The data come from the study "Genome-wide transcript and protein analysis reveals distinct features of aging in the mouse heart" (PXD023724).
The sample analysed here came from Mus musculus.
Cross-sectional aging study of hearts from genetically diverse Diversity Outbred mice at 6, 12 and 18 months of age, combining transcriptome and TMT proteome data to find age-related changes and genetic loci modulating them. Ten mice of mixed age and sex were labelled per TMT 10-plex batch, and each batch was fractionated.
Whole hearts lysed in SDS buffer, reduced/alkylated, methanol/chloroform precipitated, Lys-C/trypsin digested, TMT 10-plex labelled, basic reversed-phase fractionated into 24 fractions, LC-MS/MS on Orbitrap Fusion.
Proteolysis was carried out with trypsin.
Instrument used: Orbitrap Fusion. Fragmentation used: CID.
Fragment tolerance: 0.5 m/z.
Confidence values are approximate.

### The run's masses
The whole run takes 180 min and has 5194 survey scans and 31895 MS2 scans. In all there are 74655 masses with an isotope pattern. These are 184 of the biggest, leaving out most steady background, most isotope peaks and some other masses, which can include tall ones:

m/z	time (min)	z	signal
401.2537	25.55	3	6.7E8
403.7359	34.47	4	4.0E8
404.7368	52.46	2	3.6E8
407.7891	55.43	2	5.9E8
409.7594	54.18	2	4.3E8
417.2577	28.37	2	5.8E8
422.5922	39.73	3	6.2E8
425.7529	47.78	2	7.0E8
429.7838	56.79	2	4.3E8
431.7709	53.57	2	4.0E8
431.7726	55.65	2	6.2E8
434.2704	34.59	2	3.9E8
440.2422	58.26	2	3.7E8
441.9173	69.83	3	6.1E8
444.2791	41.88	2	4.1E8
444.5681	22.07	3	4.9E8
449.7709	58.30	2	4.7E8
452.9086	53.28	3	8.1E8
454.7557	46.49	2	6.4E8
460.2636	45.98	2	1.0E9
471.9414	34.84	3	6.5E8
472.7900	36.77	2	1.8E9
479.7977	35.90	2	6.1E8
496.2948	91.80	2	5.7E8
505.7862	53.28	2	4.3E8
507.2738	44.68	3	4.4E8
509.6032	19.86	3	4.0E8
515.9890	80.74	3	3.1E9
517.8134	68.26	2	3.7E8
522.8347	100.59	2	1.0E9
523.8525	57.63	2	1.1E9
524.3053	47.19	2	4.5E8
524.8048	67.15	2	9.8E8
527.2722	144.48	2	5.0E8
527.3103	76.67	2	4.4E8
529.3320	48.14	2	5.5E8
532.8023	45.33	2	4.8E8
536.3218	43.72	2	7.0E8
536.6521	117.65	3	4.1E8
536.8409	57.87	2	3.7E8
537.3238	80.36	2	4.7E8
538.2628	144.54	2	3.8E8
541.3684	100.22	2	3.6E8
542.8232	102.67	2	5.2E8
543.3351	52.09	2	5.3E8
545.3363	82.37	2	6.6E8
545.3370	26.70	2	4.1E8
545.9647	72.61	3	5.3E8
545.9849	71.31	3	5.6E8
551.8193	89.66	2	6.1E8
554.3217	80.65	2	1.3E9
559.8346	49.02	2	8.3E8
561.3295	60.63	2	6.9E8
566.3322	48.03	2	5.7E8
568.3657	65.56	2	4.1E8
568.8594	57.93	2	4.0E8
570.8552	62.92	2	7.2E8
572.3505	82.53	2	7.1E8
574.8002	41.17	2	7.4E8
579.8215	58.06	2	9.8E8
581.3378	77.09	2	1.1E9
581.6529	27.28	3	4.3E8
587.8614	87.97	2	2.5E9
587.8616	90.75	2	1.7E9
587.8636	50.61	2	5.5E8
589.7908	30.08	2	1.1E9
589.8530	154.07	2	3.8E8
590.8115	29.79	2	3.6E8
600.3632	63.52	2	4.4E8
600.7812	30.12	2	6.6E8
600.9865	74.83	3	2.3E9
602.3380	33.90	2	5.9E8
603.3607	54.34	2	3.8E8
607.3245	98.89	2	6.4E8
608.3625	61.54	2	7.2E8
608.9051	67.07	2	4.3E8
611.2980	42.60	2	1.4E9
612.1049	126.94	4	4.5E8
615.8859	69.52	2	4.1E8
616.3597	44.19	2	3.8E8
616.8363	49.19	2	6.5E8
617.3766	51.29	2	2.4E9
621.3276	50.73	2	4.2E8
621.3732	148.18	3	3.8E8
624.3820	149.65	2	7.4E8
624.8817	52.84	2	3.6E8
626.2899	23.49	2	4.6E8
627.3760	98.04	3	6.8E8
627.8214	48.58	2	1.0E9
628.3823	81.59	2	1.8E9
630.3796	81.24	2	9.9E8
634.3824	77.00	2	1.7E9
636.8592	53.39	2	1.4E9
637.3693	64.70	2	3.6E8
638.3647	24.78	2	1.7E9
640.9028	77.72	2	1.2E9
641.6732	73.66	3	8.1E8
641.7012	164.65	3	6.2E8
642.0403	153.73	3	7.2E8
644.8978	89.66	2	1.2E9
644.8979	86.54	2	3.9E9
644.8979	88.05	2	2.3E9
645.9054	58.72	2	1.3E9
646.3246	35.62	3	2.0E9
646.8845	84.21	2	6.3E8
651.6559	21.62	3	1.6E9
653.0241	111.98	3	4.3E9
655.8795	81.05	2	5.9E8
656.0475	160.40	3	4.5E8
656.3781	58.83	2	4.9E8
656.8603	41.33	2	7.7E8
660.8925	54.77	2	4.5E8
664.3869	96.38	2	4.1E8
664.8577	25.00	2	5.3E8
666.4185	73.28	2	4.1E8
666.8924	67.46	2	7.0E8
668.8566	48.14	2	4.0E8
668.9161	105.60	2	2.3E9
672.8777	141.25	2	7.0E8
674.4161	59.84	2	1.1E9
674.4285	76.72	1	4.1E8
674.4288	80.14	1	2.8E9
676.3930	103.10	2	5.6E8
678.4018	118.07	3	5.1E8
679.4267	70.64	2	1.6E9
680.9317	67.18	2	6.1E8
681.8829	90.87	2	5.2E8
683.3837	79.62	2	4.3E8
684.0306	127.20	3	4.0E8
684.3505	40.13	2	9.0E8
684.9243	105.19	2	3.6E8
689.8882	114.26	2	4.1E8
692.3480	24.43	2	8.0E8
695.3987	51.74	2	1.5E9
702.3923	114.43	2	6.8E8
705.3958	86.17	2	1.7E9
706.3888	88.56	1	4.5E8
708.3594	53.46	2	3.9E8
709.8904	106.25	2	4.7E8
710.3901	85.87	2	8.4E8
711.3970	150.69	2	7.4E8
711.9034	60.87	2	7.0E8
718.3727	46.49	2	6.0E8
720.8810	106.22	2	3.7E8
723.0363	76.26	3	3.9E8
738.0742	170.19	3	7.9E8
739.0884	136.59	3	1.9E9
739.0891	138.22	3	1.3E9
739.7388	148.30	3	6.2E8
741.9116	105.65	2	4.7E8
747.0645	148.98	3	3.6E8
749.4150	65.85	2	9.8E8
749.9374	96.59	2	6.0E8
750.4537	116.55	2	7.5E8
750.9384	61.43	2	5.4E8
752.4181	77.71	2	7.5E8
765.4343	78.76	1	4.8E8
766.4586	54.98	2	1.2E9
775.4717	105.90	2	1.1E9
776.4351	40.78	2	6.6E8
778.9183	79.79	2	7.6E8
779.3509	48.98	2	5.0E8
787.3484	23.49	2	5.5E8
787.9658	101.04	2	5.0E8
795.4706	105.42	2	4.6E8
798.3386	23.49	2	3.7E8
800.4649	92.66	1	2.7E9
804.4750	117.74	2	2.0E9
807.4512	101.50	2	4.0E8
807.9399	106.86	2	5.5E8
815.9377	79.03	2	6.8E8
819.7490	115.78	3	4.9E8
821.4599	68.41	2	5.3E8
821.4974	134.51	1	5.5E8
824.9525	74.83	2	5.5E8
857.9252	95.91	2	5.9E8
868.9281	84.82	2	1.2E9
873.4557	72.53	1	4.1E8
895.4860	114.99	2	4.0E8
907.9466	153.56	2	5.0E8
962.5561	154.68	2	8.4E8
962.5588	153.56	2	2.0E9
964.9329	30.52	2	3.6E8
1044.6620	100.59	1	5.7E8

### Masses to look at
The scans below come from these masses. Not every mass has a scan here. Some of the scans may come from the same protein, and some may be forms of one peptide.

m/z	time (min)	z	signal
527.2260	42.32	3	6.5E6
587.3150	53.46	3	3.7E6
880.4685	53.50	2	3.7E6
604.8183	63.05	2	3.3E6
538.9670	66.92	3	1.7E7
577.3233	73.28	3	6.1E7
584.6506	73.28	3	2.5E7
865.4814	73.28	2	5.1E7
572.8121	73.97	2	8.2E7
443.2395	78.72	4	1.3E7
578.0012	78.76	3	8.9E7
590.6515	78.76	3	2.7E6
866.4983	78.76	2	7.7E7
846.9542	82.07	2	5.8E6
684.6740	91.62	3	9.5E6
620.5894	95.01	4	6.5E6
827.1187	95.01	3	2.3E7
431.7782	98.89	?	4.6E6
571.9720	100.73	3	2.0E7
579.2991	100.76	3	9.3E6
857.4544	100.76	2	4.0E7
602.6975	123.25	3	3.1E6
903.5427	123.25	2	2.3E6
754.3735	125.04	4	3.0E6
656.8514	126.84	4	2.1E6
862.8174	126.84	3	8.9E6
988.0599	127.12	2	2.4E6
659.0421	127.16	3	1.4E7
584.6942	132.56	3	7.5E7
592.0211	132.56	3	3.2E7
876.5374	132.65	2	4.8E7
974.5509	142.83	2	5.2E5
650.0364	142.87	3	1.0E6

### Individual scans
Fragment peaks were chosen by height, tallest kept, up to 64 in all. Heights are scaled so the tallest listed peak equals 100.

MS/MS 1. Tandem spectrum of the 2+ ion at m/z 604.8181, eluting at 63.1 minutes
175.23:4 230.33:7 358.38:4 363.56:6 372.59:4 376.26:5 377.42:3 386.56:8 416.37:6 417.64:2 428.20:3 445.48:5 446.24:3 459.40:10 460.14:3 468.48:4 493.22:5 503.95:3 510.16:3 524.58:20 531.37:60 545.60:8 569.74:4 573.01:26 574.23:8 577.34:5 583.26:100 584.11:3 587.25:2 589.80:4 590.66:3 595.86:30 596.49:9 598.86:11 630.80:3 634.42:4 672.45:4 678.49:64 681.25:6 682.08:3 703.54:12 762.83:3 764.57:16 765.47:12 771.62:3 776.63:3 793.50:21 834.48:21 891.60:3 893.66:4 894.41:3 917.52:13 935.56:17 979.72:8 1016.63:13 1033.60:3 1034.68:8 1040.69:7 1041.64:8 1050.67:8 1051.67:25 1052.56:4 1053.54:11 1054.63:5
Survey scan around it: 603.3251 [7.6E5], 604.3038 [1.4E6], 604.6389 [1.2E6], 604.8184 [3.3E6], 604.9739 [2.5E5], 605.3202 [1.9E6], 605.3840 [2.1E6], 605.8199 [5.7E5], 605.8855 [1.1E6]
Peak assignments: 175.23 -> y1 | 577.34 -> y5 | 678.49 -> y6 | 793.50 -> y7 | 416.37 -> b1 | 531.37 -> b2 | 703.54 -> b4 | 834.48 -> b5 | 935.56 -> b6 | 1034.68 -> b7 | 358.38 -> y3-17 | 917.52 -> b6-18 | 1016.63 -> b7-18 | 595.86 -> precursor-18(2+)
Proposed peptides: {"(tmt)-WDTAMTVR": "firm"}
Source protein: Titin (Ttn, A2ASS6)

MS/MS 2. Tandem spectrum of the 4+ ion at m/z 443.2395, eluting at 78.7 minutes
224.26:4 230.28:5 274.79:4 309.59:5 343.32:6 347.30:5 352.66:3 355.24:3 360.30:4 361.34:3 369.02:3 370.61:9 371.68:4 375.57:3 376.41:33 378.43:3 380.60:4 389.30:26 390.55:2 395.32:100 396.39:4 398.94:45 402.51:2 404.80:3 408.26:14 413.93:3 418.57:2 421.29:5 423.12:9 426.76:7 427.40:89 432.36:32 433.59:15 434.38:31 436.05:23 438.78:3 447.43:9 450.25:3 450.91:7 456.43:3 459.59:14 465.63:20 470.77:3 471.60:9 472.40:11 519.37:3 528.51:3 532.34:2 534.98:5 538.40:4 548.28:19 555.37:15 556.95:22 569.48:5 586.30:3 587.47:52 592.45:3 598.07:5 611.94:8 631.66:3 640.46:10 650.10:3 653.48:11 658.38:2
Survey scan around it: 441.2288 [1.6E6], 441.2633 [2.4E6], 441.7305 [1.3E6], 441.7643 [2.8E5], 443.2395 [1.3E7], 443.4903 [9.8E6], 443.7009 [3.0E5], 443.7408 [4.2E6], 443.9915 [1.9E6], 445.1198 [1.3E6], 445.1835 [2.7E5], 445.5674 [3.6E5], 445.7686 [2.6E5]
Peak assignments: 376.41 -> y1 | 447.43 -> y2 | 395.32 -> y5(2+) | 556.95 -> y8(2+) | 592.45 -> y9(2+) | 343.32 -> b1 | 472.40 -> b2 | 587.47 -> b3 | 658.38 -> b4 | 555.37 -> b8(2+) | 611.94 -> b9(2+) | 436.05 -> y6-18(2+) | 640.46 -> b4-18 | 653.48 -> b10-18(2+)
Proposed peptides: {"(tmt)-LEDAGEVQLTAK(tmt) plus a calcium ion in place of two protons (+37.947 Da), site not determined": "good"}
Source protein: Titin (Ttn, A2ASS6)

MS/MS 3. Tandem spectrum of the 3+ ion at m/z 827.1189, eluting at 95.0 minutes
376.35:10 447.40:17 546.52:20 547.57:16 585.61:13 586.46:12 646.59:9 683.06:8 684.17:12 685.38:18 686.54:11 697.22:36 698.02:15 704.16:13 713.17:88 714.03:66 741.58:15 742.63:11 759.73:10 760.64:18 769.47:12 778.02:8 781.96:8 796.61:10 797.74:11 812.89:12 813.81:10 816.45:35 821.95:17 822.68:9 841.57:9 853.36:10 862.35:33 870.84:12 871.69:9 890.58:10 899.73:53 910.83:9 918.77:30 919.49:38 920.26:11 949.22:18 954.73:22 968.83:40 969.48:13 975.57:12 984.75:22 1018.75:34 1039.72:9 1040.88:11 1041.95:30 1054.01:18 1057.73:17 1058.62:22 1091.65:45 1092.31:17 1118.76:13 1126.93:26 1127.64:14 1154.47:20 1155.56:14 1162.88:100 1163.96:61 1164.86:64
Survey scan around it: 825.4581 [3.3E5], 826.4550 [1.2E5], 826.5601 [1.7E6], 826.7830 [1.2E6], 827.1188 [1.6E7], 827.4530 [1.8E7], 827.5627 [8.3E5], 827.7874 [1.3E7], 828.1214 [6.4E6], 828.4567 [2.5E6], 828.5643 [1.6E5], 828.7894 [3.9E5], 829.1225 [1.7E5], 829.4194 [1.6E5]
Peak assignments: none
Proposed peptides: no reliable match

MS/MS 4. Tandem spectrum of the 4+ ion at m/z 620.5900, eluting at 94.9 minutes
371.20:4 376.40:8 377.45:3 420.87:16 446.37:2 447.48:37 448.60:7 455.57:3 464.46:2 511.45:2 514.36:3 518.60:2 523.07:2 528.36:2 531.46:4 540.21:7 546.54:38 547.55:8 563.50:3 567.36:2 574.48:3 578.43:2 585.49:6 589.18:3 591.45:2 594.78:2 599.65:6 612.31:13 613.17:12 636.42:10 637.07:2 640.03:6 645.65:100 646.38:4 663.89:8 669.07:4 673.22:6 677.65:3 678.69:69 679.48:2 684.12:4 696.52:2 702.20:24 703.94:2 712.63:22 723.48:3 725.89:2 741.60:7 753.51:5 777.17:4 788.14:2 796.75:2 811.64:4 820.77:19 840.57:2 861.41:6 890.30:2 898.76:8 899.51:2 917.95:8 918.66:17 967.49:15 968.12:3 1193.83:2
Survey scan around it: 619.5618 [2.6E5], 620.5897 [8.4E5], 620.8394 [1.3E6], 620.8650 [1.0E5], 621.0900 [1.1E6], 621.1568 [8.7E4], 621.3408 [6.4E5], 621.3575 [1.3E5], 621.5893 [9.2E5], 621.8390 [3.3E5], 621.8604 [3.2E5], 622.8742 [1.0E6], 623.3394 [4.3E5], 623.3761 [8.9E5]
Peak assignments: 376.40 -> y1 | 447.48 -> y2 | 546.54 -> y3 | 645.65 -> y4 | 712.63 -> y11(2+) | 820.77 -> y13(2+) | 898.76 -> y15(2+) | 514.36 -> b3 | 585.49 -> b4 | 840.57 -> b7 | 420.87 -> b7(2+) | 917.95 -> b16(2+) | 967.49 -> b17(2+) | 377.45 -> y1 M+1 | 448.60 -> y2 M+1 | 547.55 -> y3 M+1
Proposed peptides: {"(tmt)-AVNAVGVSEPSEISENVVAK(tmt) and a sodium ion in place of a proton (+21.982 Da), position not fixed by the fragments": "good"}
Source protein: Titin (Ttn, A2ASS6)

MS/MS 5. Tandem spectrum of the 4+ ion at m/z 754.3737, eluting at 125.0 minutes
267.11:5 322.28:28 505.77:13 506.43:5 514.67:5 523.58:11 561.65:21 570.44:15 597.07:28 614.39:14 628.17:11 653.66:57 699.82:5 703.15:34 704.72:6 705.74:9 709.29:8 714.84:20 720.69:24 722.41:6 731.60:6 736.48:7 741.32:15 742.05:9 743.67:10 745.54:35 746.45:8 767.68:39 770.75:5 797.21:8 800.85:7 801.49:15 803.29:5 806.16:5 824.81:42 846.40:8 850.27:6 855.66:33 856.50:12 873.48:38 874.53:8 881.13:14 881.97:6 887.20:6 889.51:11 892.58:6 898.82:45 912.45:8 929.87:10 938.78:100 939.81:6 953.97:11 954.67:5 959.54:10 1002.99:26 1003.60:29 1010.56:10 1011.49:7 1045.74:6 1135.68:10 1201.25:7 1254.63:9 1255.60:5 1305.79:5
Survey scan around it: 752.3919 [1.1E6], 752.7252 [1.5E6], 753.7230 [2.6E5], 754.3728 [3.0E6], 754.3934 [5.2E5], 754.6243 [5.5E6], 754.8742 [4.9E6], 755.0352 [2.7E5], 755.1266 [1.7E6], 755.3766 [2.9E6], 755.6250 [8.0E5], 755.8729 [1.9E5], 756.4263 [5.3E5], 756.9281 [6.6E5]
Peak assignments: 322.28 -> y2 | 614.39 -> y4 | 745.54 -> y5 | 873.48 -> y6 | 1010.56 -> y7 | 505.77 -> y7(2+) | 570.44 -> y8(2+) | 1254.63 -> y9 | 628.17 -> y9(2+) | 741.32 -> y11(2+) | 806.16 -> y12(2+) | 855.66 -> y13(2+) | 1045.74 -> b7 | 523.58 -> b7(2+) | 597.07 -> b8(2+) | 1305.79 -> b9 | 653.66 -> b9(2+) | 703.15 -> b10(2+) | 767.68 -> b11(2+) | 824.81 -> b12(2+) | 881.13 -> b13(2+) | 938.78 -> b14(2+) | 1002.99 -> b15(2+) | 1135.68 -> b17(2+) | 1201.25 -> b18(2+) | 801.49 -> b18(3+) | 898.82 -> b20(3+) | 746.45 -> y5 M+1 | 874.53 -> y6 M+1 | 1011.49 -> y7 M+1 | 1255.60 -> y9 M+1
Proposed peptides: {"(tmt)-RLC(cam)PTTSFLVENLDEHQMYEFR": "firm"}
Source protein: Titin (Ttn, A2ASS6)

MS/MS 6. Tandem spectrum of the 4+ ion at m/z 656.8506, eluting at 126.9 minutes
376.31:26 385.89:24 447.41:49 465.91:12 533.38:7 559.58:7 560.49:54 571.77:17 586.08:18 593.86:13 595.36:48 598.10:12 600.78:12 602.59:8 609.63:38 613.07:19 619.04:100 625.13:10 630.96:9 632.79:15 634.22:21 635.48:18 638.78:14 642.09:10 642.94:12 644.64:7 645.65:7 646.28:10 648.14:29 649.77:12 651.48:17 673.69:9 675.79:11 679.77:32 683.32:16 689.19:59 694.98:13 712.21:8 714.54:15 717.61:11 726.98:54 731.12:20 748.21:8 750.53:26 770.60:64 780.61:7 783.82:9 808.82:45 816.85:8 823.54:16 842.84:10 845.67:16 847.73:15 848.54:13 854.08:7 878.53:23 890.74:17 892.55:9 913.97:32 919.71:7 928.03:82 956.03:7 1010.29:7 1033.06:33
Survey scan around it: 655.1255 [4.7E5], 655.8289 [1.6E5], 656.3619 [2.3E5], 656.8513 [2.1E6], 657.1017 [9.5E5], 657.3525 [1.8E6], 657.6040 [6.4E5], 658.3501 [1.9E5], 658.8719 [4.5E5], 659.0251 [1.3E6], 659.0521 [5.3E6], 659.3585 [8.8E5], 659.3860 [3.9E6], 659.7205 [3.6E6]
Peak assignments: 376.31 -> y1 | 447.41 -> y2 | 560.49 -> y3 | 673.69 -> y4 | 770.60 -> y5 | 385.89 -> y5(2+) | 619.04 -> y10(2+) | 731.12 -> y12(2+) | 780.61 -> y13(2+) | 808.82 -> y14(2+) | 890.74 -> y15(2+) | 956.03 -> y16(2+) | 714.54 -> b5 | 845.67 -> b6 | 533.38 -> b8(2+) | 694.98 -> b11(2+) | 892.55 -> b15(2+) | 928.03 -> b16(2+) | 1033.06 -> b18(2+) | 823.54 -> y6-18 | 602.59 -> b10-18(2+)
Proposed peptides: {"(tmt)-VAAENMYGVGEPVQAAPIIAK(tmt) + a calcium ion in place of two protons (+37.947 Da) (site open)": "good"}
Source protein: Titin (Ttn, A2ASS6)

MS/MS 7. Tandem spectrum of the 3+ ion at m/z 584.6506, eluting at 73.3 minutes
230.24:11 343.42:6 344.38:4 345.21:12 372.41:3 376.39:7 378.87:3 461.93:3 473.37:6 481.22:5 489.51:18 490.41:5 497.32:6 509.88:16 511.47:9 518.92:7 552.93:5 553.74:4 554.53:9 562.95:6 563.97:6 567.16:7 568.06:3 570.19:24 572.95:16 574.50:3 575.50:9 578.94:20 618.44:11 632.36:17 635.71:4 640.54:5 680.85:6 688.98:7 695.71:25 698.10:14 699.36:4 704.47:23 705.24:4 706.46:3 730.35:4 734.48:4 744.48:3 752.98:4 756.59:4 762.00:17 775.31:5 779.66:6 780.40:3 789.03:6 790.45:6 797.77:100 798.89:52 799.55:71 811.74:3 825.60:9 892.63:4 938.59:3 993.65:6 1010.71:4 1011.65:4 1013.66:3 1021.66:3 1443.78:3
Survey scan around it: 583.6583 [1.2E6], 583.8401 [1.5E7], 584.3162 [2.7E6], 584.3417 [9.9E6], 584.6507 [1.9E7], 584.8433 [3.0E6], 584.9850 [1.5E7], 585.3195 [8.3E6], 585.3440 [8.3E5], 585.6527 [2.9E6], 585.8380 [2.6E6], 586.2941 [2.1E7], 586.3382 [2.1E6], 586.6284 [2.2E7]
Peak assignments: 376.39 -> y1 | 489.51 -> y2 | 509.88 -> y7(2+) | 704.47 -> y10(2+) | 345.21 -> b1 | 473.37 -> b2 | 574.50 -> b3 | 734.48 -> b4 | 632.36 -> b9(2+) | 688.98 -> b10(2+) | 695.71 -> y10-18(2+) | 578.94 -> precursor-18(3+) | 490.41 -> y2 M+1
Proposed peptides: {"(tmt)-DQTC(cam)PPAIELK(tmt) plus a sodium ion in place of a proton (+21.982 Da), site not determined": "good"}
Source protein: Titin (Ttn, A2ASS6)

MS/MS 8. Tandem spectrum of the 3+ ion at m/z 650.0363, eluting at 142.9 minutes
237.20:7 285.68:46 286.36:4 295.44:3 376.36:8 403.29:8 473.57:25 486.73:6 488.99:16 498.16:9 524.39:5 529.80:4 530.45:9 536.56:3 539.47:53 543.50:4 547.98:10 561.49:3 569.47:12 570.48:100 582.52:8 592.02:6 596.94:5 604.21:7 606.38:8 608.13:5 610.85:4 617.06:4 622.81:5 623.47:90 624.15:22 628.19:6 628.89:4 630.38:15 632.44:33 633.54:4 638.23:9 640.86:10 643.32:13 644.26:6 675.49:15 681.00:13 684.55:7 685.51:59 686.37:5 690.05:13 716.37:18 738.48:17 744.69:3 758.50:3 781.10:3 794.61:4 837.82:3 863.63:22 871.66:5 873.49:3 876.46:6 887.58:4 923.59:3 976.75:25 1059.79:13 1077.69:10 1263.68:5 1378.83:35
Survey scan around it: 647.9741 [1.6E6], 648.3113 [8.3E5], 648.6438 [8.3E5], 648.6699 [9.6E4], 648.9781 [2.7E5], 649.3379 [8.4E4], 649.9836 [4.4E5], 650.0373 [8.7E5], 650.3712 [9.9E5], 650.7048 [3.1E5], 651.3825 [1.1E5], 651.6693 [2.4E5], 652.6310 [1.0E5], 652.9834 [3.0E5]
Peak assignments: 376.36 -> y1 | 473.57 -> y2 | 570.48 -> y3 | 685.51 -> y4 | 871.66 -> y5 | 543.50 -> y7(2+) | 617.06 -> y8(2+) | 716.37 -> b5 | 863.63 -> b6 | 976.75 -> b7 | 488.99 -> b7(2+) | 1077.69 -> b8 | 539.47 -> b8(2+) | 1263.68 -> b9 | 632.44 -> b9(2+) | 1378.83 -> b10 | 690.05 -> b10(2+) | 738.48 -> b11(2+) | 1059.79 -> b8-18 | 530.45 -> b8-18(2+) | 623.47 -> b9-18(2+) | 681.00 -> b10-18(2+) | 686.37 -> y4 M+1
Proposed peptides: {"(tmt)-TANSIFLTWDPPK(tmt)": "firm"}
Source protein: Titin (Ttn, A2ASS6)

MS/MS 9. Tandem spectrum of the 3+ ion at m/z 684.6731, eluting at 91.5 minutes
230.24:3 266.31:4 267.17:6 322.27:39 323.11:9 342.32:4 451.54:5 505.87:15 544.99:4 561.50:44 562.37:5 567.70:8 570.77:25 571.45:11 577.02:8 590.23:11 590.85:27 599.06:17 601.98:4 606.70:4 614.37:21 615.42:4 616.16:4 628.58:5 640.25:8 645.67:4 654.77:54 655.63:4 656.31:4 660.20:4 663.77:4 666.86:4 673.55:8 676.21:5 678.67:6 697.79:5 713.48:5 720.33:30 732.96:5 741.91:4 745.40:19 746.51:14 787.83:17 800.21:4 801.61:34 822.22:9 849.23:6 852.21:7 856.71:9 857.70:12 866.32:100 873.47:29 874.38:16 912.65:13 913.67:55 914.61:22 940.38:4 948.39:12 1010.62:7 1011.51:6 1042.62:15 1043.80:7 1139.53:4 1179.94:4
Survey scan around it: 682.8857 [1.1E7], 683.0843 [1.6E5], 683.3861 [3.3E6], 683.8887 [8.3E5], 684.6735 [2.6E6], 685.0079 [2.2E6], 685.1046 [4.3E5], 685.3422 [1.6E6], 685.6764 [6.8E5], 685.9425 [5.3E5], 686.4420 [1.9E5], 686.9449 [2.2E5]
Against scan 5, the neutral mass is about 962.47 Da lighter. Shared peaks include that scan's y2, y4, y5, y6, y7 and y7(2+). Moved by the same mass, divided by the ion's charge: scan 5's b17(2+) to 654.77 (b9(2+) here), b18(2+) to 720.33 (b10(2+) here).
Peak assignments: 322.27 -> y2 | 614.37 -> y4 | 745.40 -> y5 | 873.47 -> y6 | 1010.62 -> y7 | 505.87 -> y7(2+) | 1139.53 -> y8 | 571.45 -> b3 | 913.67 -> b6 | 1042.62 -> b7 | 590.23 -> b8(2+) | 654.77 -> b9(2+) | 720.33 -> b10(2+) | 801.61 -> b11(2+) | 866.32 -> b12(2+) | 561.50 -> y8-18(2+) | 615.42 -> y4 M+1 | 874.38 -> y6 M+1 | 914.61 -> b6 M+1 | 1043.80 -> b7 M+1
Proposed peptides: {"(tmt)-LVENLDEHQMYEFR": "firm"}
Source protein: Titin (Ttn, A2ASS6)

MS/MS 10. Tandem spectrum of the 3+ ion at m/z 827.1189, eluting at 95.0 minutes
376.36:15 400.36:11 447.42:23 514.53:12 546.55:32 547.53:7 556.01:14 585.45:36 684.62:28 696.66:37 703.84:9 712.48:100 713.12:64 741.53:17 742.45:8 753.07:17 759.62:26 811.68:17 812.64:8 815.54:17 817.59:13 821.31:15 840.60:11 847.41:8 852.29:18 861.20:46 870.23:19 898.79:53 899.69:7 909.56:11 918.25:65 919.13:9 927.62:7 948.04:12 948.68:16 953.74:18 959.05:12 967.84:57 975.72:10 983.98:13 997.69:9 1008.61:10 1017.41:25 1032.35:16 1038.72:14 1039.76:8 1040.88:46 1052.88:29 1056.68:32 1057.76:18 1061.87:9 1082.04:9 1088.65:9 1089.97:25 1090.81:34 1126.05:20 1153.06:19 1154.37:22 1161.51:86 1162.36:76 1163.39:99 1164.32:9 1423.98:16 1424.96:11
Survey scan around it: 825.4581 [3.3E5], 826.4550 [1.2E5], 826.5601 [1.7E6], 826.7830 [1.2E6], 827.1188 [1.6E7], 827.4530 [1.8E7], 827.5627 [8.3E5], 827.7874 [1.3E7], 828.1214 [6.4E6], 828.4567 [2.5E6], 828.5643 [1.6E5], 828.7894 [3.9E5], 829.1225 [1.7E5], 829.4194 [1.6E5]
The same neutral mass as scan 4, in a different charge state and at about the same time. A modification may sit on another residue here, which would move the fragments between the two sites. The peaks in common include scan 4's b7, b16(2+), b17(2+), y1, y2, y3, y11(2+) and y15(2+).
Peak assignments: 376.36 -> y1 | 447.42 -> y2 | 546.55 -> y3 | 759.62 -> y5 | 975.72 -> y7 | 1088.65 -> y8 | 1423.98 -> y11 | 712.48 -> y11(2+) | 870.23 -> y14(2+) | 898.79 -> y15(2+) | 948.04 -> y16(2+) | 983.98 -> y17(2+) | 1040.88 -> y18(2+) | 400.36 -> b2 | 514.53 -> b3 | 585.45 -> b4 | 684.62 -> b5 | 741.53 -> b6 | 840.60 -> b7 | 927.62 -> b8 | 1056.68 -> b9 | 696.66 -> b12(2+) | 753.07 -> b13(2+) | 861.20 -> b15(2+) | 918.25 -> b16(2+) | 967.84 -> b17(2+) | 1017.41 -> b18(2+) | 1052.88 -> b19(2+) | 811.68 -> y13-18(2+) | 1038.72 -> b9-18 | 821.31 -> precursor-18(3+) | 547.53 -> y3 M+1 | 742.45 -> b6 M+1 | 1057.76 -> b9 M+1 | 1424.96 -> y11 M+1
Proposed peptides: {"(tmt)-AVNAVGVSEPSEISENVVAK(tmt) + a sodium ion in place of a proton (+21.982 Da) (site open)": "good"}
Source protein: Titin (Ttn, A2ASS6)

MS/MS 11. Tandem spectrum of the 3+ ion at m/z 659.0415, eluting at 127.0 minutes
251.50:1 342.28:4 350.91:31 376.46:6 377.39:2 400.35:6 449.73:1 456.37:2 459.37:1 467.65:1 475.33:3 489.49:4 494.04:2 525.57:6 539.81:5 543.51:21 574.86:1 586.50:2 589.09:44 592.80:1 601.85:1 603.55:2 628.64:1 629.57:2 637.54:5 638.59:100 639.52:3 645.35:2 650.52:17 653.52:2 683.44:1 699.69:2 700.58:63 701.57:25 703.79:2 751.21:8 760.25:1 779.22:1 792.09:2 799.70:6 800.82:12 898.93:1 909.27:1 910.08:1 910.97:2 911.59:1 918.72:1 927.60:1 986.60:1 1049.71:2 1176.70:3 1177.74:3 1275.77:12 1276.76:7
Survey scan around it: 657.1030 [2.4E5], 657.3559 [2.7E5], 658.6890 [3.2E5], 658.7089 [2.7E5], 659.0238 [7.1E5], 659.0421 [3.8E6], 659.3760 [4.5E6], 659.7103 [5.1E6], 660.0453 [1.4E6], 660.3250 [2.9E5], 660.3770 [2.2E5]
Peak assignments: 376.46 -> y1 | 489.49 -> y2 | 700.58 -> y4 | 350.91 -> y4(2+) | 799.70 -> y5 | 400.35 -> y5(2+) | 1176.70 -> b8 | 589.09 -> b8(2+) | 1275.77 -> b9 | 638.59 -> b9(2+) | 800.82 -> b12(2+) | 629.57 -> b9-18(2+) | 377.39 -> y1 M+1 | 701.57 -> y4 M+1 | 1177.74 -> b8 M+1 | 1276.76 -> b9 M+1
Proposed peptides: {"(tmt)-LLTAC(cam)EC(cam)VVPNLK(tmt)": "firm"}
Source protein: Titin (Ttn, A2ASS6)

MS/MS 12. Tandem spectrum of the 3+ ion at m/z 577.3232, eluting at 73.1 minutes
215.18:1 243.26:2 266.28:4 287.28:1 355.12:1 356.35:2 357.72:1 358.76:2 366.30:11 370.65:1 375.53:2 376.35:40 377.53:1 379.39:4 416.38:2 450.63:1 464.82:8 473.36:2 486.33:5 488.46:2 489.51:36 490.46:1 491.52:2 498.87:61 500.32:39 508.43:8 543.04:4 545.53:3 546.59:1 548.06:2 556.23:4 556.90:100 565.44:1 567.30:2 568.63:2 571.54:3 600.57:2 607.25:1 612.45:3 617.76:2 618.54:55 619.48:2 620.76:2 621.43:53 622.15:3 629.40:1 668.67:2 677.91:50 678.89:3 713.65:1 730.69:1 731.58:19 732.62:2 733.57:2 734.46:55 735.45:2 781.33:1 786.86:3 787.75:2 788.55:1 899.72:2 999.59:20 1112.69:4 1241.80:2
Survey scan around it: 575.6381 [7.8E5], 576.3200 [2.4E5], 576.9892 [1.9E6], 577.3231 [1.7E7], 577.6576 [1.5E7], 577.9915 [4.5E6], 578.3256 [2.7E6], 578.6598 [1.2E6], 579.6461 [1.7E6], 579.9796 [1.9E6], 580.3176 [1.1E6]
Against scan 7, this peptide measures about 21.98 Da lighter. Recurring here: that scan's b4, y1 and y2. Shifted by that mass, divided by the ion's charge: that scan's b9(2+) to 621.43, b10(2+) to 677.91, y7(2+) to 498.87.
Peak assignments: 376.35 -> y1 | 489.51 -> y2 | 618.54 -> y3 | 731.58 -> y4 | 366.30 -> y4(2+) | 899.72 -> y6 | 498.87 -> y7(2+) | 734.46 -> b4 | 464.82 -> b6(2+) | 999.59 -> b7 | 500.32 -> b7(2+) | 1112.69 -> b8 | 556.90 -> b8(2+) | 621.43 -> b9(2+) | 677.91 -> b10(2+) | 600.57 -> y3-18 | 491.52 -> b7-18(2+) | 612.45 -> b9-18(2+) | 571.54 -> precursor-18(3+) | 377.53 -> y1 M+1 | 490.46 -> y2 M+1 | 619.48 -> y3 M+1 | 732.62 -> y4 M+1 | 735.45 -> b4 M+1
Proposed peptides: {"(tmt)-DQTC(cam)PPAIELK(tmt)": "firm"}
Source protein: Titin (Ttn, A2ASS6)

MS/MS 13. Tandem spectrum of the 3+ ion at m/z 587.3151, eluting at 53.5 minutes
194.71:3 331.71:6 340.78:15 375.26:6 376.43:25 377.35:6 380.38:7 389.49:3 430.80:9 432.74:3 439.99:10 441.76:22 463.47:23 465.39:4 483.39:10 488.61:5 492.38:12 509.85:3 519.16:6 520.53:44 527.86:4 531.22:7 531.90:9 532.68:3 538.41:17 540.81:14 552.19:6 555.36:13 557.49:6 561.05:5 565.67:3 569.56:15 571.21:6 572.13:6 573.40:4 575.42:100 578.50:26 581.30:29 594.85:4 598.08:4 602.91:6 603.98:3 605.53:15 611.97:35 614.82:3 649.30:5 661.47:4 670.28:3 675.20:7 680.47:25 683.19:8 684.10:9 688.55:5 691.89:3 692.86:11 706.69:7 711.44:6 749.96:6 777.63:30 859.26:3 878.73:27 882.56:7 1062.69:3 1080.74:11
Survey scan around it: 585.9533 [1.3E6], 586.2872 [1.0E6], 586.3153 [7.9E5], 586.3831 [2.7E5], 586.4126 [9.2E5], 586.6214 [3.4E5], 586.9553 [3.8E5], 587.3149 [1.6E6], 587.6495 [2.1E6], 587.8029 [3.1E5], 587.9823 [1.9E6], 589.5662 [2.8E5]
Peak assignments: 376.43 -> y1 | 463.47 -> y2 | 520.53 -> y3 | 680.47 -> y4 | 340.78 -> y4(2+) | 882.56 -> y6 | 441.76 -> y6(2+) | 527.86 -> y8(2+) | 578.50 -> y9(2+) | 605.53 -> b3 | 706.69 -> b4 | 777.63 -> b5 | 878.73 -> b6 | 439.99 -> b6(2+) | 1080.74 -> b8 | 540.81 -> b8(2+) | 692.86 -> b11(2+) | 483.39 -> y7-18(2+) | 569.56 -> y9-18(2+) | 688.55 -> b4-18 | 1062.69 -> b8-18 | 531.90 -> b8-18(2+) | 611.97 -> b9-18(2+) | 684.10 -> b11-18(2+) | 492.38 -> y7(2+) or b2 | 377.35 -> y1 M+1
Proposed peptides: {"(tmt)-YVITATN(deam)SC(cam)GSK(tmt)": "good"}
Source protein: Titin (Ttn, A2ASS6)

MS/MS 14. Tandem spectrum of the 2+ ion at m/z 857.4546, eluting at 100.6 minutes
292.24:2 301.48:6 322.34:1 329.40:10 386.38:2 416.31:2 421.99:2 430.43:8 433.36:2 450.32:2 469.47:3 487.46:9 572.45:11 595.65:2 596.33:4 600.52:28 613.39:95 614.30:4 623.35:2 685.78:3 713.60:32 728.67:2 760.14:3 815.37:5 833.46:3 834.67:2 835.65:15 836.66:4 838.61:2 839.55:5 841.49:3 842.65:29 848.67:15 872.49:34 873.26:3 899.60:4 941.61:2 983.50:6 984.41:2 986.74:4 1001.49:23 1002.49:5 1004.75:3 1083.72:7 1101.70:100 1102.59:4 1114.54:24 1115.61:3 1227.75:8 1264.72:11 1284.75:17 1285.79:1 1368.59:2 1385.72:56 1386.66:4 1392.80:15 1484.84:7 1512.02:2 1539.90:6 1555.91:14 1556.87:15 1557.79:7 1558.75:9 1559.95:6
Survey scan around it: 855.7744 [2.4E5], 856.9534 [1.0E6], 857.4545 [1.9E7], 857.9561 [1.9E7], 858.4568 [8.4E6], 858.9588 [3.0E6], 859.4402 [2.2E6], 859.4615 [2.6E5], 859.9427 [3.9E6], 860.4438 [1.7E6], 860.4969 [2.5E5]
Peak assignments: 322.34 -> y2 | 450.32 -> y3 | 613.39 -> y4 | 815.37 -> y6 | 872.49 -> y7 | 1001.49 -> y8 | 1114.54 -> y9 | 1227.75 -> y10 | 1284.75 -> y11 | 1385.72 -> y12 | 329.40 -> b1 | 430.43 -> b2 | 487.46 -> b3 | 600.52 -> b4 | 713.60 -> b5 | 842.65 -> b6 | 899.60 -> b7 | 986.74 -> b8 | 1101.70 -> b9 | 1264.72 -> b10 | 1392.80 -> b11 | 1539.90 -> b12 | 433.36 -> y3-17 | 596.33 -> y4-17 | 983.50 -> y8-18 | 469.47 -> b3-18 | 1083.72 -> b9-18 | 301.48 -> a1 | 572.45 -> a4 | 848.67 -> precursor-18(2+) | 614.30 -> y4 M+1 | 984.41 -> y8-18 M+1 | 1002.49 -> y8 M+1 | 1102.59 -> b9 M+1 | 1115.61 -> y9 M+1 | 1285.79 -> y11 M+1 | 1386.66 -> y12 M+1
Proposed peptides: {"(tmt)-VTGLIEGSDYQFR": "firm"}
Source protein: Titin (Ttn, A2ASS6)

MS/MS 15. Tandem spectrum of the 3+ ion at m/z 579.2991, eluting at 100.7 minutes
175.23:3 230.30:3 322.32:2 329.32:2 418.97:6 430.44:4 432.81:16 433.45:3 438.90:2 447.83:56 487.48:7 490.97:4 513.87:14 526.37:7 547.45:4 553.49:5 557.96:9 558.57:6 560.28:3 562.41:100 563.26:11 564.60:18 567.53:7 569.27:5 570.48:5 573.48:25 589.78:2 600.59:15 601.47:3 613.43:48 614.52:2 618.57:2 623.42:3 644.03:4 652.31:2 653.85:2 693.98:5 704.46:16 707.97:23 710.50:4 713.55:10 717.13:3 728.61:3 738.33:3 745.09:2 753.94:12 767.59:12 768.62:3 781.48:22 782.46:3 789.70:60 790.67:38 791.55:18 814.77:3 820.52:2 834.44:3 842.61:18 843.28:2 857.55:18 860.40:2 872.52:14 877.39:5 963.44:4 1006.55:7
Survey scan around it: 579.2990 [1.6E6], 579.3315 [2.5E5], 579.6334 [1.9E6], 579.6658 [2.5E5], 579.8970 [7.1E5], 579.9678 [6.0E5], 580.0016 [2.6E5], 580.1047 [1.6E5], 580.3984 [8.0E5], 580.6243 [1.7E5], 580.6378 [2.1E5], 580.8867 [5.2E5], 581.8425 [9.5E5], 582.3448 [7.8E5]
Peak assignments: none
Proposed peptides: none found

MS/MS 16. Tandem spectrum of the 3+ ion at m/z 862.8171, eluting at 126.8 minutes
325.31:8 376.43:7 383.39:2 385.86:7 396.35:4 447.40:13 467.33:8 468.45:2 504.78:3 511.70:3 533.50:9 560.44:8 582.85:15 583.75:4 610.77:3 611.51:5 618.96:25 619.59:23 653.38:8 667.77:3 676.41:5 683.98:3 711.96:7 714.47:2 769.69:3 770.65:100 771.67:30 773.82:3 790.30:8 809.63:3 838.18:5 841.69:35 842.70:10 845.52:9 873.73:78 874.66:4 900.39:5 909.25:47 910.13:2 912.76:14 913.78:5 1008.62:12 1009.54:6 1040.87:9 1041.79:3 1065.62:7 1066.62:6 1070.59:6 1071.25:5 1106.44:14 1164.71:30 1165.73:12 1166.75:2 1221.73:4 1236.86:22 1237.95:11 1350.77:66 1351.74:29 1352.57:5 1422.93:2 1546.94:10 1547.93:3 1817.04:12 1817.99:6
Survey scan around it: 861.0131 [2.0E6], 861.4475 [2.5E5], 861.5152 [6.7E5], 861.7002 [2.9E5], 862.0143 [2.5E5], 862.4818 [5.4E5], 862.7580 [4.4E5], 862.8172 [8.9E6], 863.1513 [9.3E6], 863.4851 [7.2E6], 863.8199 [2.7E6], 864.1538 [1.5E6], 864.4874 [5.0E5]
Relative to scan 6, the neutral mass is about 37.94 Da lighter. The peaks in common include scan 6's b6, b8(2+), y1, y2, y3, y5, y5(2+) and y10(2+). Shifted by that mass, divided by the ion's charge: scan 6's b15(2+) to 873.73, b16(2+) to 909.25, y12(2+) to 711.96, y14(2+) to 790.30.
Peak assignments: 376.43 -> y1 | 447.40 -> y2 | 560.44 -> y3 | 770.65 -> y5 | 385.86 -> y5(2+) | 841.69 -> y6 | 912.76 -> y7 | 1040.87 -> y8 | 1236.86 -> y10 | 618.96 -> y10(2+) | 1422.93 -> y12 | 711.96 -> y12(2+) | 790.30 -> y14(2+) | 714.47 -> b5 | 845.52 -> b6 | 1008.62 -> b7 | 1065.62 -> b8 | 533.50 -> b8(2+) | 1164.71 -> b9 | 1221.73 -> b10 | 611.51 -> b10(2+) | 1350.77 -> b11 | 1546.94 -> b13 | 838.18 -> b14(2+) | 873.73 -> b15(2+) | 1817.04 -> b16 | 909.25 -> b16(2+) | 1070.59 -> b19(2+) | 1106.44 -> b20(2+) | 771.67 -> y5 M+1 | 842.70 -> y6 M+1 | 913.78 -> y7 M+1 | 1009.54 -> b7 M+1 | 1041.79 -> y8 M+1 | 1066.62 -> b8 M+1 | 1165.73 -> b9 M+1 | 1237.95 -> y10 M+1 | 1351.74 -> b11 M+1 | 1547.93 -> b13 M+1 | 1817.99 -> b16 M+1
Proposed peptides: {"(tmt)-VAAENMYGVGEPVQAAPIIAK(tmt)": "firm"}
Source protein: Titin (Ttn, A2ASS6)

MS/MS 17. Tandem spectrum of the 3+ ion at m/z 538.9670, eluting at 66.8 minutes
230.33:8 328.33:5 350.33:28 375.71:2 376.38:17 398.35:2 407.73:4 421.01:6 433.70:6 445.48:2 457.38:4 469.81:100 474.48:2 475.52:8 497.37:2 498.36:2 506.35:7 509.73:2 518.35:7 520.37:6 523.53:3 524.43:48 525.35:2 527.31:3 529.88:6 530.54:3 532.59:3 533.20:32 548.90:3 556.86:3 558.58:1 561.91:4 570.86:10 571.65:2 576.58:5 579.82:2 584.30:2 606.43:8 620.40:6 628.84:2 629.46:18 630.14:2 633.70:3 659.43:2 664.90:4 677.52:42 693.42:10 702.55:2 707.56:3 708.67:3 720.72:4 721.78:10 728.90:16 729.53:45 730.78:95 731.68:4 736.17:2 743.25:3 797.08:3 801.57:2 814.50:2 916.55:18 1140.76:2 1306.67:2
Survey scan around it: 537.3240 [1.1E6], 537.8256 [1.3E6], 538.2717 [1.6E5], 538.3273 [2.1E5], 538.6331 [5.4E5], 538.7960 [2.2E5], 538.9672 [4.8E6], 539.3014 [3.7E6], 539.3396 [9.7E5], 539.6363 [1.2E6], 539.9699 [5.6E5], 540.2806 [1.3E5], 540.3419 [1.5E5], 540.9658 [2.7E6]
Peak assignments: 376.38 -> y1 | 475.52 -> y2 | 576.58 -> y3 | 677.52 -> y4 | 814.50 -> y5 | 407.73 -> y5(2+) | 664.90 -> y9(2+) | 702.55 -> b4 | 801.57 -> b5 | 469.81 -> b6(2+) | 520.37 -> b7(2+) | 570.86 -> b8(2+) | 620.40 -> b9(2+) | 561.91 -> b8-18(2+) | 445.48 -> a2 | 533.20 -> precursor-18(3+)
Proposed peptides: {"(tmt)-GWQTVDTTVK(tmt) and a sodium ion in place of a proton (+21.982 Da), position not fixed by the fragments": "good"}
Source protein: Titin (Ttn, A2ASS6)

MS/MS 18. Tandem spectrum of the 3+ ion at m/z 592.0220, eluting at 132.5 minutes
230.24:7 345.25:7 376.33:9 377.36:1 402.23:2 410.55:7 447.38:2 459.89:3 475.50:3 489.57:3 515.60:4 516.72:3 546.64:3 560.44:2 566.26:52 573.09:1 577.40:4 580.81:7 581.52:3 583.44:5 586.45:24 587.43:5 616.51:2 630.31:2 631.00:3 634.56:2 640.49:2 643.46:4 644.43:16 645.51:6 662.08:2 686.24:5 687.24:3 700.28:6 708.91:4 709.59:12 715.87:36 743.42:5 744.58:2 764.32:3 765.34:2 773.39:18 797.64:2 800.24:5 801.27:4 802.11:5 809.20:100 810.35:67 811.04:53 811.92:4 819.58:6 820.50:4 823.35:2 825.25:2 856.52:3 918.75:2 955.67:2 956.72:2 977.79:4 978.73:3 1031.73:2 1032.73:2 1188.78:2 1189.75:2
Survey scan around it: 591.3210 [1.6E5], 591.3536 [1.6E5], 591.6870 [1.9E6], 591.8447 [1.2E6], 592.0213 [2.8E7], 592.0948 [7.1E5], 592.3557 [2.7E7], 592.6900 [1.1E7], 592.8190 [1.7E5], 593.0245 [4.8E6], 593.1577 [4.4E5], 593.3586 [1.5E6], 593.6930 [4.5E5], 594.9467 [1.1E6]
Peak assignments: none
Proposed peptides: unknown

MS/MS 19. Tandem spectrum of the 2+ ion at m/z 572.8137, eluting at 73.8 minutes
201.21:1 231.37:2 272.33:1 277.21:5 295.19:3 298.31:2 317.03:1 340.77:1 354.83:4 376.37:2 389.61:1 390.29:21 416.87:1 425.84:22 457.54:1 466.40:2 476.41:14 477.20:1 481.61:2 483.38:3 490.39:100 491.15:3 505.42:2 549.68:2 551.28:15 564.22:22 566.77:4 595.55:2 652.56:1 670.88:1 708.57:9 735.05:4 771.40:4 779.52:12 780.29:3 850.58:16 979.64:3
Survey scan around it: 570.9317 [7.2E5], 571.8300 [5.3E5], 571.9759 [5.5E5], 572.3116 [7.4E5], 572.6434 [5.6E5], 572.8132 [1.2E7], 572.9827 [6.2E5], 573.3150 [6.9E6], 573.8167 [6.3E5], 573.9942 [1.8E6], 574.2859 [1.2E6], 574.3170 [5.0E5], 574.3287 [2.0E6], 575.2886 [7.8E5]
Peak assignments: 295.19 -> y2 | 466.40 -> b2 | 708.57 -> b4 | 354.83 -> b4(2+) | 779.52 -> b5 | 390.29 -> b5(2+) | 850.58 -> b6 | 425.84 -> b6(2+) | 979.64 -> b7 | 490.39 -> b7(2+) | 277.21 -> y2-18 | 564.22 -> precursor-18(2+)
Proposed peptides: {"(tmt)-VHELAAEF": "firm"}
Source protein: Titin (Ttn, A2ASS6)

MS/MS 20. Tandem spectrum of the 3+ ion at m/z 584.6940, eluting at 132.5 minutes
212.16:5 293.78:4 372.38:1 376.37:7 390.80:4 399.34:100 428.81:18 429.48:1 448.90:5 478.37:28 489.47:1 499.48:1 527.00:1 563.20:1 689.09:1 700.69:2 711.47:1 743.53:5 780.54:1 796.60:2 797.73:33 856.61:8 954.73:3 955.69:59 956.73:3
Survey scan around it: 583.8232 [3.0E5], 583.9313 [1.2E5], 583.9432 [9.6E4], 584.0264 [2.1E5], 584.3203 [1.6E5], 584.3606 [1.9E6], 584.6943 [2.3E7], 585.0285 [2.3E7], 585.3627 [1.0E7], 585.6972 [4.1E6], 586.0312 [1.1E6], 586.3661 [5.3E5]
Peak assignments: 376.37 -> y1 | 489.47 -> y2 | 293.78 -> y3(2+) | 797.73 -> y5 | 399.34 -> y5(2+) | 448.90 -> y6(2+) | 743.53 -> b5 | 856.61 -> b6 | 428.81 -> b6(2+) | 955.69 -> b7 | 478.37 -> b7(2+) | 956.73 -> b7 M+1
Proposed peptides: {"(tmt)-DGLEVIVPNPIK(tmt)": "firm"}
Source protein: Titin (Ttn, A2ASS6)

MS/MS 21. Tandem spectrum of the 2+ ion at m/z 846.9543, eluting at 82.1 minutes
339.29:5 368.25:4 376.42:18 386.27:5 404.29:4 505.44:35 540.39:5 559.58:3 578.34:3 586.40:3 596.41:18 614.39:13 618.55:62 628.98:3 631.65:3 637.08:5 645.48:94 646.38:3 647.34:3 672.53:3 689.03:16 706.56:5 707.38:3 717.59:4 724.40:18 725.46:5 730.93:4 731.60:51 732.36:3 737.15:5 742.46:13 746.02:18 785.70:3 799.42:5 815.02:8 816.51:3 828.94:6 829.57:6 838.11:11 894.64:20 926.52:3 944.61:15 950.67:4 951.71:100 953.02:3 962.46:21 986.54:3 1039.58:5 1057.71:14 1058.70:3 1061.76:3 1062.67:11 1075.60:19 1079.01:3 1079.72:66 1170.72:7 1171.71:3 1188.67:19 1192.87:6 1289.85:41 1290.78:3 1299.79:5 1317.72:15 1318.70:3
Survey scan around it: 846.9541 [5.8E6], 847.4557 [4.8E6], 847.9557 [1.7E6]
Peak assignments: 376.42 -> y1 | 505.44 -> y2 | 618.55 -> y3 | 731.60 -> y4 | 894.64 -> y5 | 951.71 -> y6 | 1079.72 -> y7 | 540.39 -> y7(2+) | 1192.87 -> y8 | 1289.85 -> y9 | 645.48 -> y9(2+) | 689.03 -> y10(2+) | 717.59 -> y11(2+) | 746.02 -> y12(2+) | 404.29 -> b5 | 614.39 -> b7 | 742.46 -> b8 | 799.42 -> b9 | 962.46 -> b10 | 1075.60 -> b11 | 1188.67 -> b12 | 1317.72 -> b13 | 1061.76 -> y7-18 | 1062.67 -> y7-17 | 386.27 -> b5-18 | 596.41 -> b7-18 | 724.40 -> b8-18 | 944.61 -> b10-18 | 1057.71 -> b11-18 | 1170.72 -> b12-18 | 1299.79 -> b13-18 | 586.40 -> a7 | 838.11 -> precursor-18(2+) | 1290.78 -> y9 M+1 | 1318.70 -> b13 M+1
Proposed peptides: {"SDGGSPIQGYIIEK(tmt)": "firm"}
Source protein: Titin (Ttn, A2ASS6)

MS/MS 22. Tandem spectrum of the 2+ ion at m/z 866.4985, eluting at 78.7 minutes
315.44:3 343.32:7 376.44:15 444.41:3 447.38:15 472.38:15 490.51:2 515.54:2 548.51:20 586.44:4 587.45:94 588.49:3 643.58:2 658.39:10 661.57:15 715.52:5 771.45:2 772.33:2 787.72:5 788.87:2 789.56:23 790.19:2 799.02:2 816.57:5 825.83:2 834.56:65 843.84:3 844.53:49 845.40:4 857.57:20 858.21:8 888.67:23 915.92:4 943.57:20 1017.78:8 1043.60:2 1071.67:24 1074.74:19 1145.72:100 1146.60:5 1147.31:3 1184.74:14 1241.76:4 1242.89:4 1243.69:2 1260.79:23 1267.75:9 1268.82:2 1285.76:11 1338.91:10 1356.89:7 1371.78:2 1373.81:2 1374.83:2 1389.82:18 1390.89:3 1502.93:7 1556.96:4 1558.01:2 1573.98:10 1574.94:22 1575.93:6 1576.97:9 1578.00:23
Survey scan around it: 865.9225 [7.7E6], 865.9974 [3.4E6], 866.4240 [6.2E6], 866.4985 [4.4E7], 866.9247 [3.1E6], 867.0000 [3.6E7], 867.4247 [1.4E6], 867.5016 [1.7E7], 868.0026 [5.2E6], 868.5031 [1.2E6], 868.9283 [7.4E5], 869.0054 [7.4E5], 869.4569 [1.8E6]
Compared with scan 2, this peptide measures about 37.95 Da lighter. Shared peaks include that scan's b1, b2, b3, b4, y1 and y2.
Peak assignments: 376.44 -> y1 | 447.38 -> y2 | 548.51 -> y3 | 661.57 -> y4 | 789.56 -> y5 | 888.67 -> y6 | 1017.78 -> y7 | 1074.74 -> y8 | 1145.72 -> y9 | 1260.79 -> y10 | 1389.82 -> y11 | 343.32 -> b1 | 472.38 -> b2 | 587.45 -> b3 | 658.39 -> b4 | 715.52 -> b5 | 844.53 -> b6 | 943.57 -> b7 | 1071.67 -> b8 | 1184.74 -> b9 | 1285.76 -> b10 | 1356.89 -> b11 | 1242.89 -> y10-18 | 1371.78 -> y11-18 | 1267.75 -> b10-18 | 1338.91 -> b11-18 | 315.44 -> a1 | 444.41 -> a2 | 816.57 -> a6 | 857.57 -> precursor-18(2+) | 588.49 -> b3 M+1 | 845.40 -> b6 M+1 | 1146.60 -> y9 M+1 | 1390.89 -> y11 M+1
Proposed peptides: {"(tmt)-LEDAGEVQLTAK(tmt)": "firm"}
Source protein: Titin (Ttn, A2ASS6)

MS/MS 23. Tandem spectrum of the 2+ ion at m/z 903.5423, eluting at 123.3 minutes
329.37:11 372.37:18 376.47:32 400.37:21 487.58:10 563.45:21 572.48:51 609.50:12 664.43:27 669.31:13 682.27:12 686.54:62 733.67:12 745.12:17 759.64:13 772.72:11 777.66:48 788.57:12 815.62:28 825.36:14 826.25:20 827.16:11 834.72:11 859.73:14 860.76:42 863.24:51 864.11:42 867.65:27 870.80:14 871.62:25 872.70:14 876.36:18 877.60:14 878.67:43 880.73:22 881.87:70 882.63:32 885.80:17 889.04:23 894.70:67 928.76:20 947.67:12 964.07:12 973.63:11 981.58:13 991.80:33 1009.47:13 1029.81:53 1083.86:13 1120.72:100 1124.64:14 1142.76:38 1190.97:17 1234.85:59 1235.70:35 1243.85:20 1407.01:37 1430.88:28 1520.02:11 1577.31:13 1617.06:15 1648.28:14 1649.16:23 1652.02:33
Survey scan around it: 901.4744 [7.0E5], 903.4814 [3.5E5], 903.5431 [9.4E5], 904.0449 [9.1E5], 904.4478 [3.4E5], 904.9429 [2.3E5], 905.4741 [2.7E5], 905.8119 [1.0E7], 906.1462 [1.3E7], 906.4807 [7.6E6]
Peak assignments: 376.47 -> y1 | 572.48 -> y3 | 686.54 -> y4 | 815.62 -> y5 | 928.76 -> y6 | 1029.81 -> y7 | 1142.76 -> y8 | 1243.85 -> y9 | 1407.01 -> y10 | 1520.02 -> y11 | 400.37 -> b2 | 563.45 -> b3 | 664.43 -> b4 | 777.66 -> b5 | 878.67 -> b6 | 991.80 -> b7 | 1120.72 -> b8 | 1234.85 -> b9 | 1430.88 -> b11 | 759.64 -> b5-18 | 973.63 -> b7-18 | 372.37 -> a2 | 894.70 -> precursor-18(2+) | 1235.70 -> b9 M+1
Proposed peptides: {"(tmt)-GIYTLTLENPVK(tmt)": "firm"}
Source protein: Titin (Ttn, A2ASS6)

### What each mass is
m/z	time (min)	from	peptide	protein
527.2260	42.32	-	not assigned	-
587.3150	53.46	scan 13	(tmt)-YVITATN(deam)SC(cam)GSK(tmt)	Ttn
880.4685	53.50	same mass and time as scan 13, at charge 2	(tmt)-YVITATN(deam)SC(cam)GSK(tmt)	Ttn
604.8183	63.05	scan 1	(tmt)-WDTAMTVR	Ttn
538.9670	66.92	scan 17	(tmt)-GWQTVDTTVK(tmt) with a sodium ion in place of a proton (+21.982 Da); the site is not settled	Ttn
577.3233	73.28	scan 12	(tmt)-DQTC(cam)PPAIELK(tmt)	Ttn
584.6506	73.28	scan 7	(tmt)-DQTC(cam)PPAIELK(tmt) and a sodium ion in place of a proton (+21.982 Da), position not fixed by the fragments	Ttn
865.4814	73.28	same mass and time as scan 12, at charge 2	(tmt)-DQTC(cam)PPAIELK(tmt)	Ttn
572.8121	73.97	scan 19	(tmt)-VHELAAEF	Ttn
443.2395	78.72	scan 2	(tmt)-LEDAGEVQLTAK(tmt) with a calcium ion in place of two protons (+37.947 Da) (unlocalised)	Ttn
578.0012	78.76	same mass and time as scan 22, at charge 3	(tmt)-LEDAGEVQLTAK(tmt)	Ttn
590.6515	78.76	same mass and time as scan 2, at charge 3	(tmt)-LEDAGEVQLTAK(tmt) with a calcium ion in place of two protons (+37.947 Da); the site is not settled	Ttn
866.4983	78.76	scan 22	(tmt)-LEDAGEVQLTAK(tmt)	Ttn
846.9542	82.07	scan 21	SDGGSPIQGYIIEK(tmt)	Ttn
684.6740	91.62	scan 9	(tmt)-LVENLDEHQMYEFR	Ttn
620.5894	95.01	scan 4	(tmt)-AVNAVGVSEPSEISENVVAK(tmt) with a sodium ion in place of a proton (+21.982 Da); the site is not settled	Ttn
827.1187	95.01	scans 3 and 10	(tmt)-AVNAVGVSEPSEISENVVAK(tmt), carrying a sodium ion in place of a proton (+21.982 Da) at an undetermined site	Ttn
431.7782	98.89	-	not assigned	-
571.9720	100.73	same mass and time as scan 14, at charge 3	(tmt)-VTGLIEGSDYQFR	Ttn
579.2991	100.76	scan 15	not assigned	-
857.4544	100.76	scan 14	(tmt)-VTGLIEGSDYQFR	Ttn
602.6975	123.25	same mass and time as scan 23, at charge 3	(tmt)-GIYTLTLENPVK(tmt)	Ttn
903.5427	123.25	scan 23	(tmt)-GIYTLTLENPVK(tmt)	Ttn
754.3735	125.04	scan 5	(tmt)-RLC(cam)PTTSFLVENLDEHQMYEFR	Ttn
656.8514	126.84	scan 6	(tmt)-VAAENMYGVGEPVQAAPIIAK(tmt), carrying a calcium ion in place of two protons (+37.947 Da) at an undetermined site	Ttn
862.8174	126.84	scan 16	(tmt)-VAAENMYGVGEPVQAAPIIAK(tmt)	Ttn
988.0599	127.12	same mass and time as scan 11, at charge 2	(tmt)-LLTAC(cam)EC(cam)VVPNLK(tmt)	Ttn
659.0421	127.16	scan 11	(tmt)-LLTAC(cam)EC(cam)VVPNLK(tmt)	Ttn
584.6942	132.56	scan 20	(tmt)-DGLEVIVPNPIK(tmt)	Ttn
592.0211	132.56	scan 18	not assigned	-
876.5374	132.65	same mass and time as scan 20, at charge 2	(tmt)-DGLEVIVPNPIK(tmt)	Ttn
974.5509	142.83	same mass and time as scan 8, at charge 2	(tmt)-TANSIFLTWDPPK(tmt)	Ttn
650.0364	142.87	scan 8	(tmt)-TANSIFLTWDPPK(tmt)	Ttn

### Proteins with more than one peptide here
- Scans 1, 2, 4, 5, 6, 7, 8, 9, 10, 11, 12, 13, 14, 16, 17, 19, 20, 21, 22 and 23: 16 peptides of Titin (Ttn, A2ASS6). These scans cover residues 14048-14059, 14336-14343, 15026-15033, 15191-15202, 15252-15263, 15389-15401, 15646-15666, 15918-15927, 16151-16170, 16963-16974, 17109-17122, 17136-17157, 17549-17561, 17902-17912 and 18171-18183 of its 35213 residues.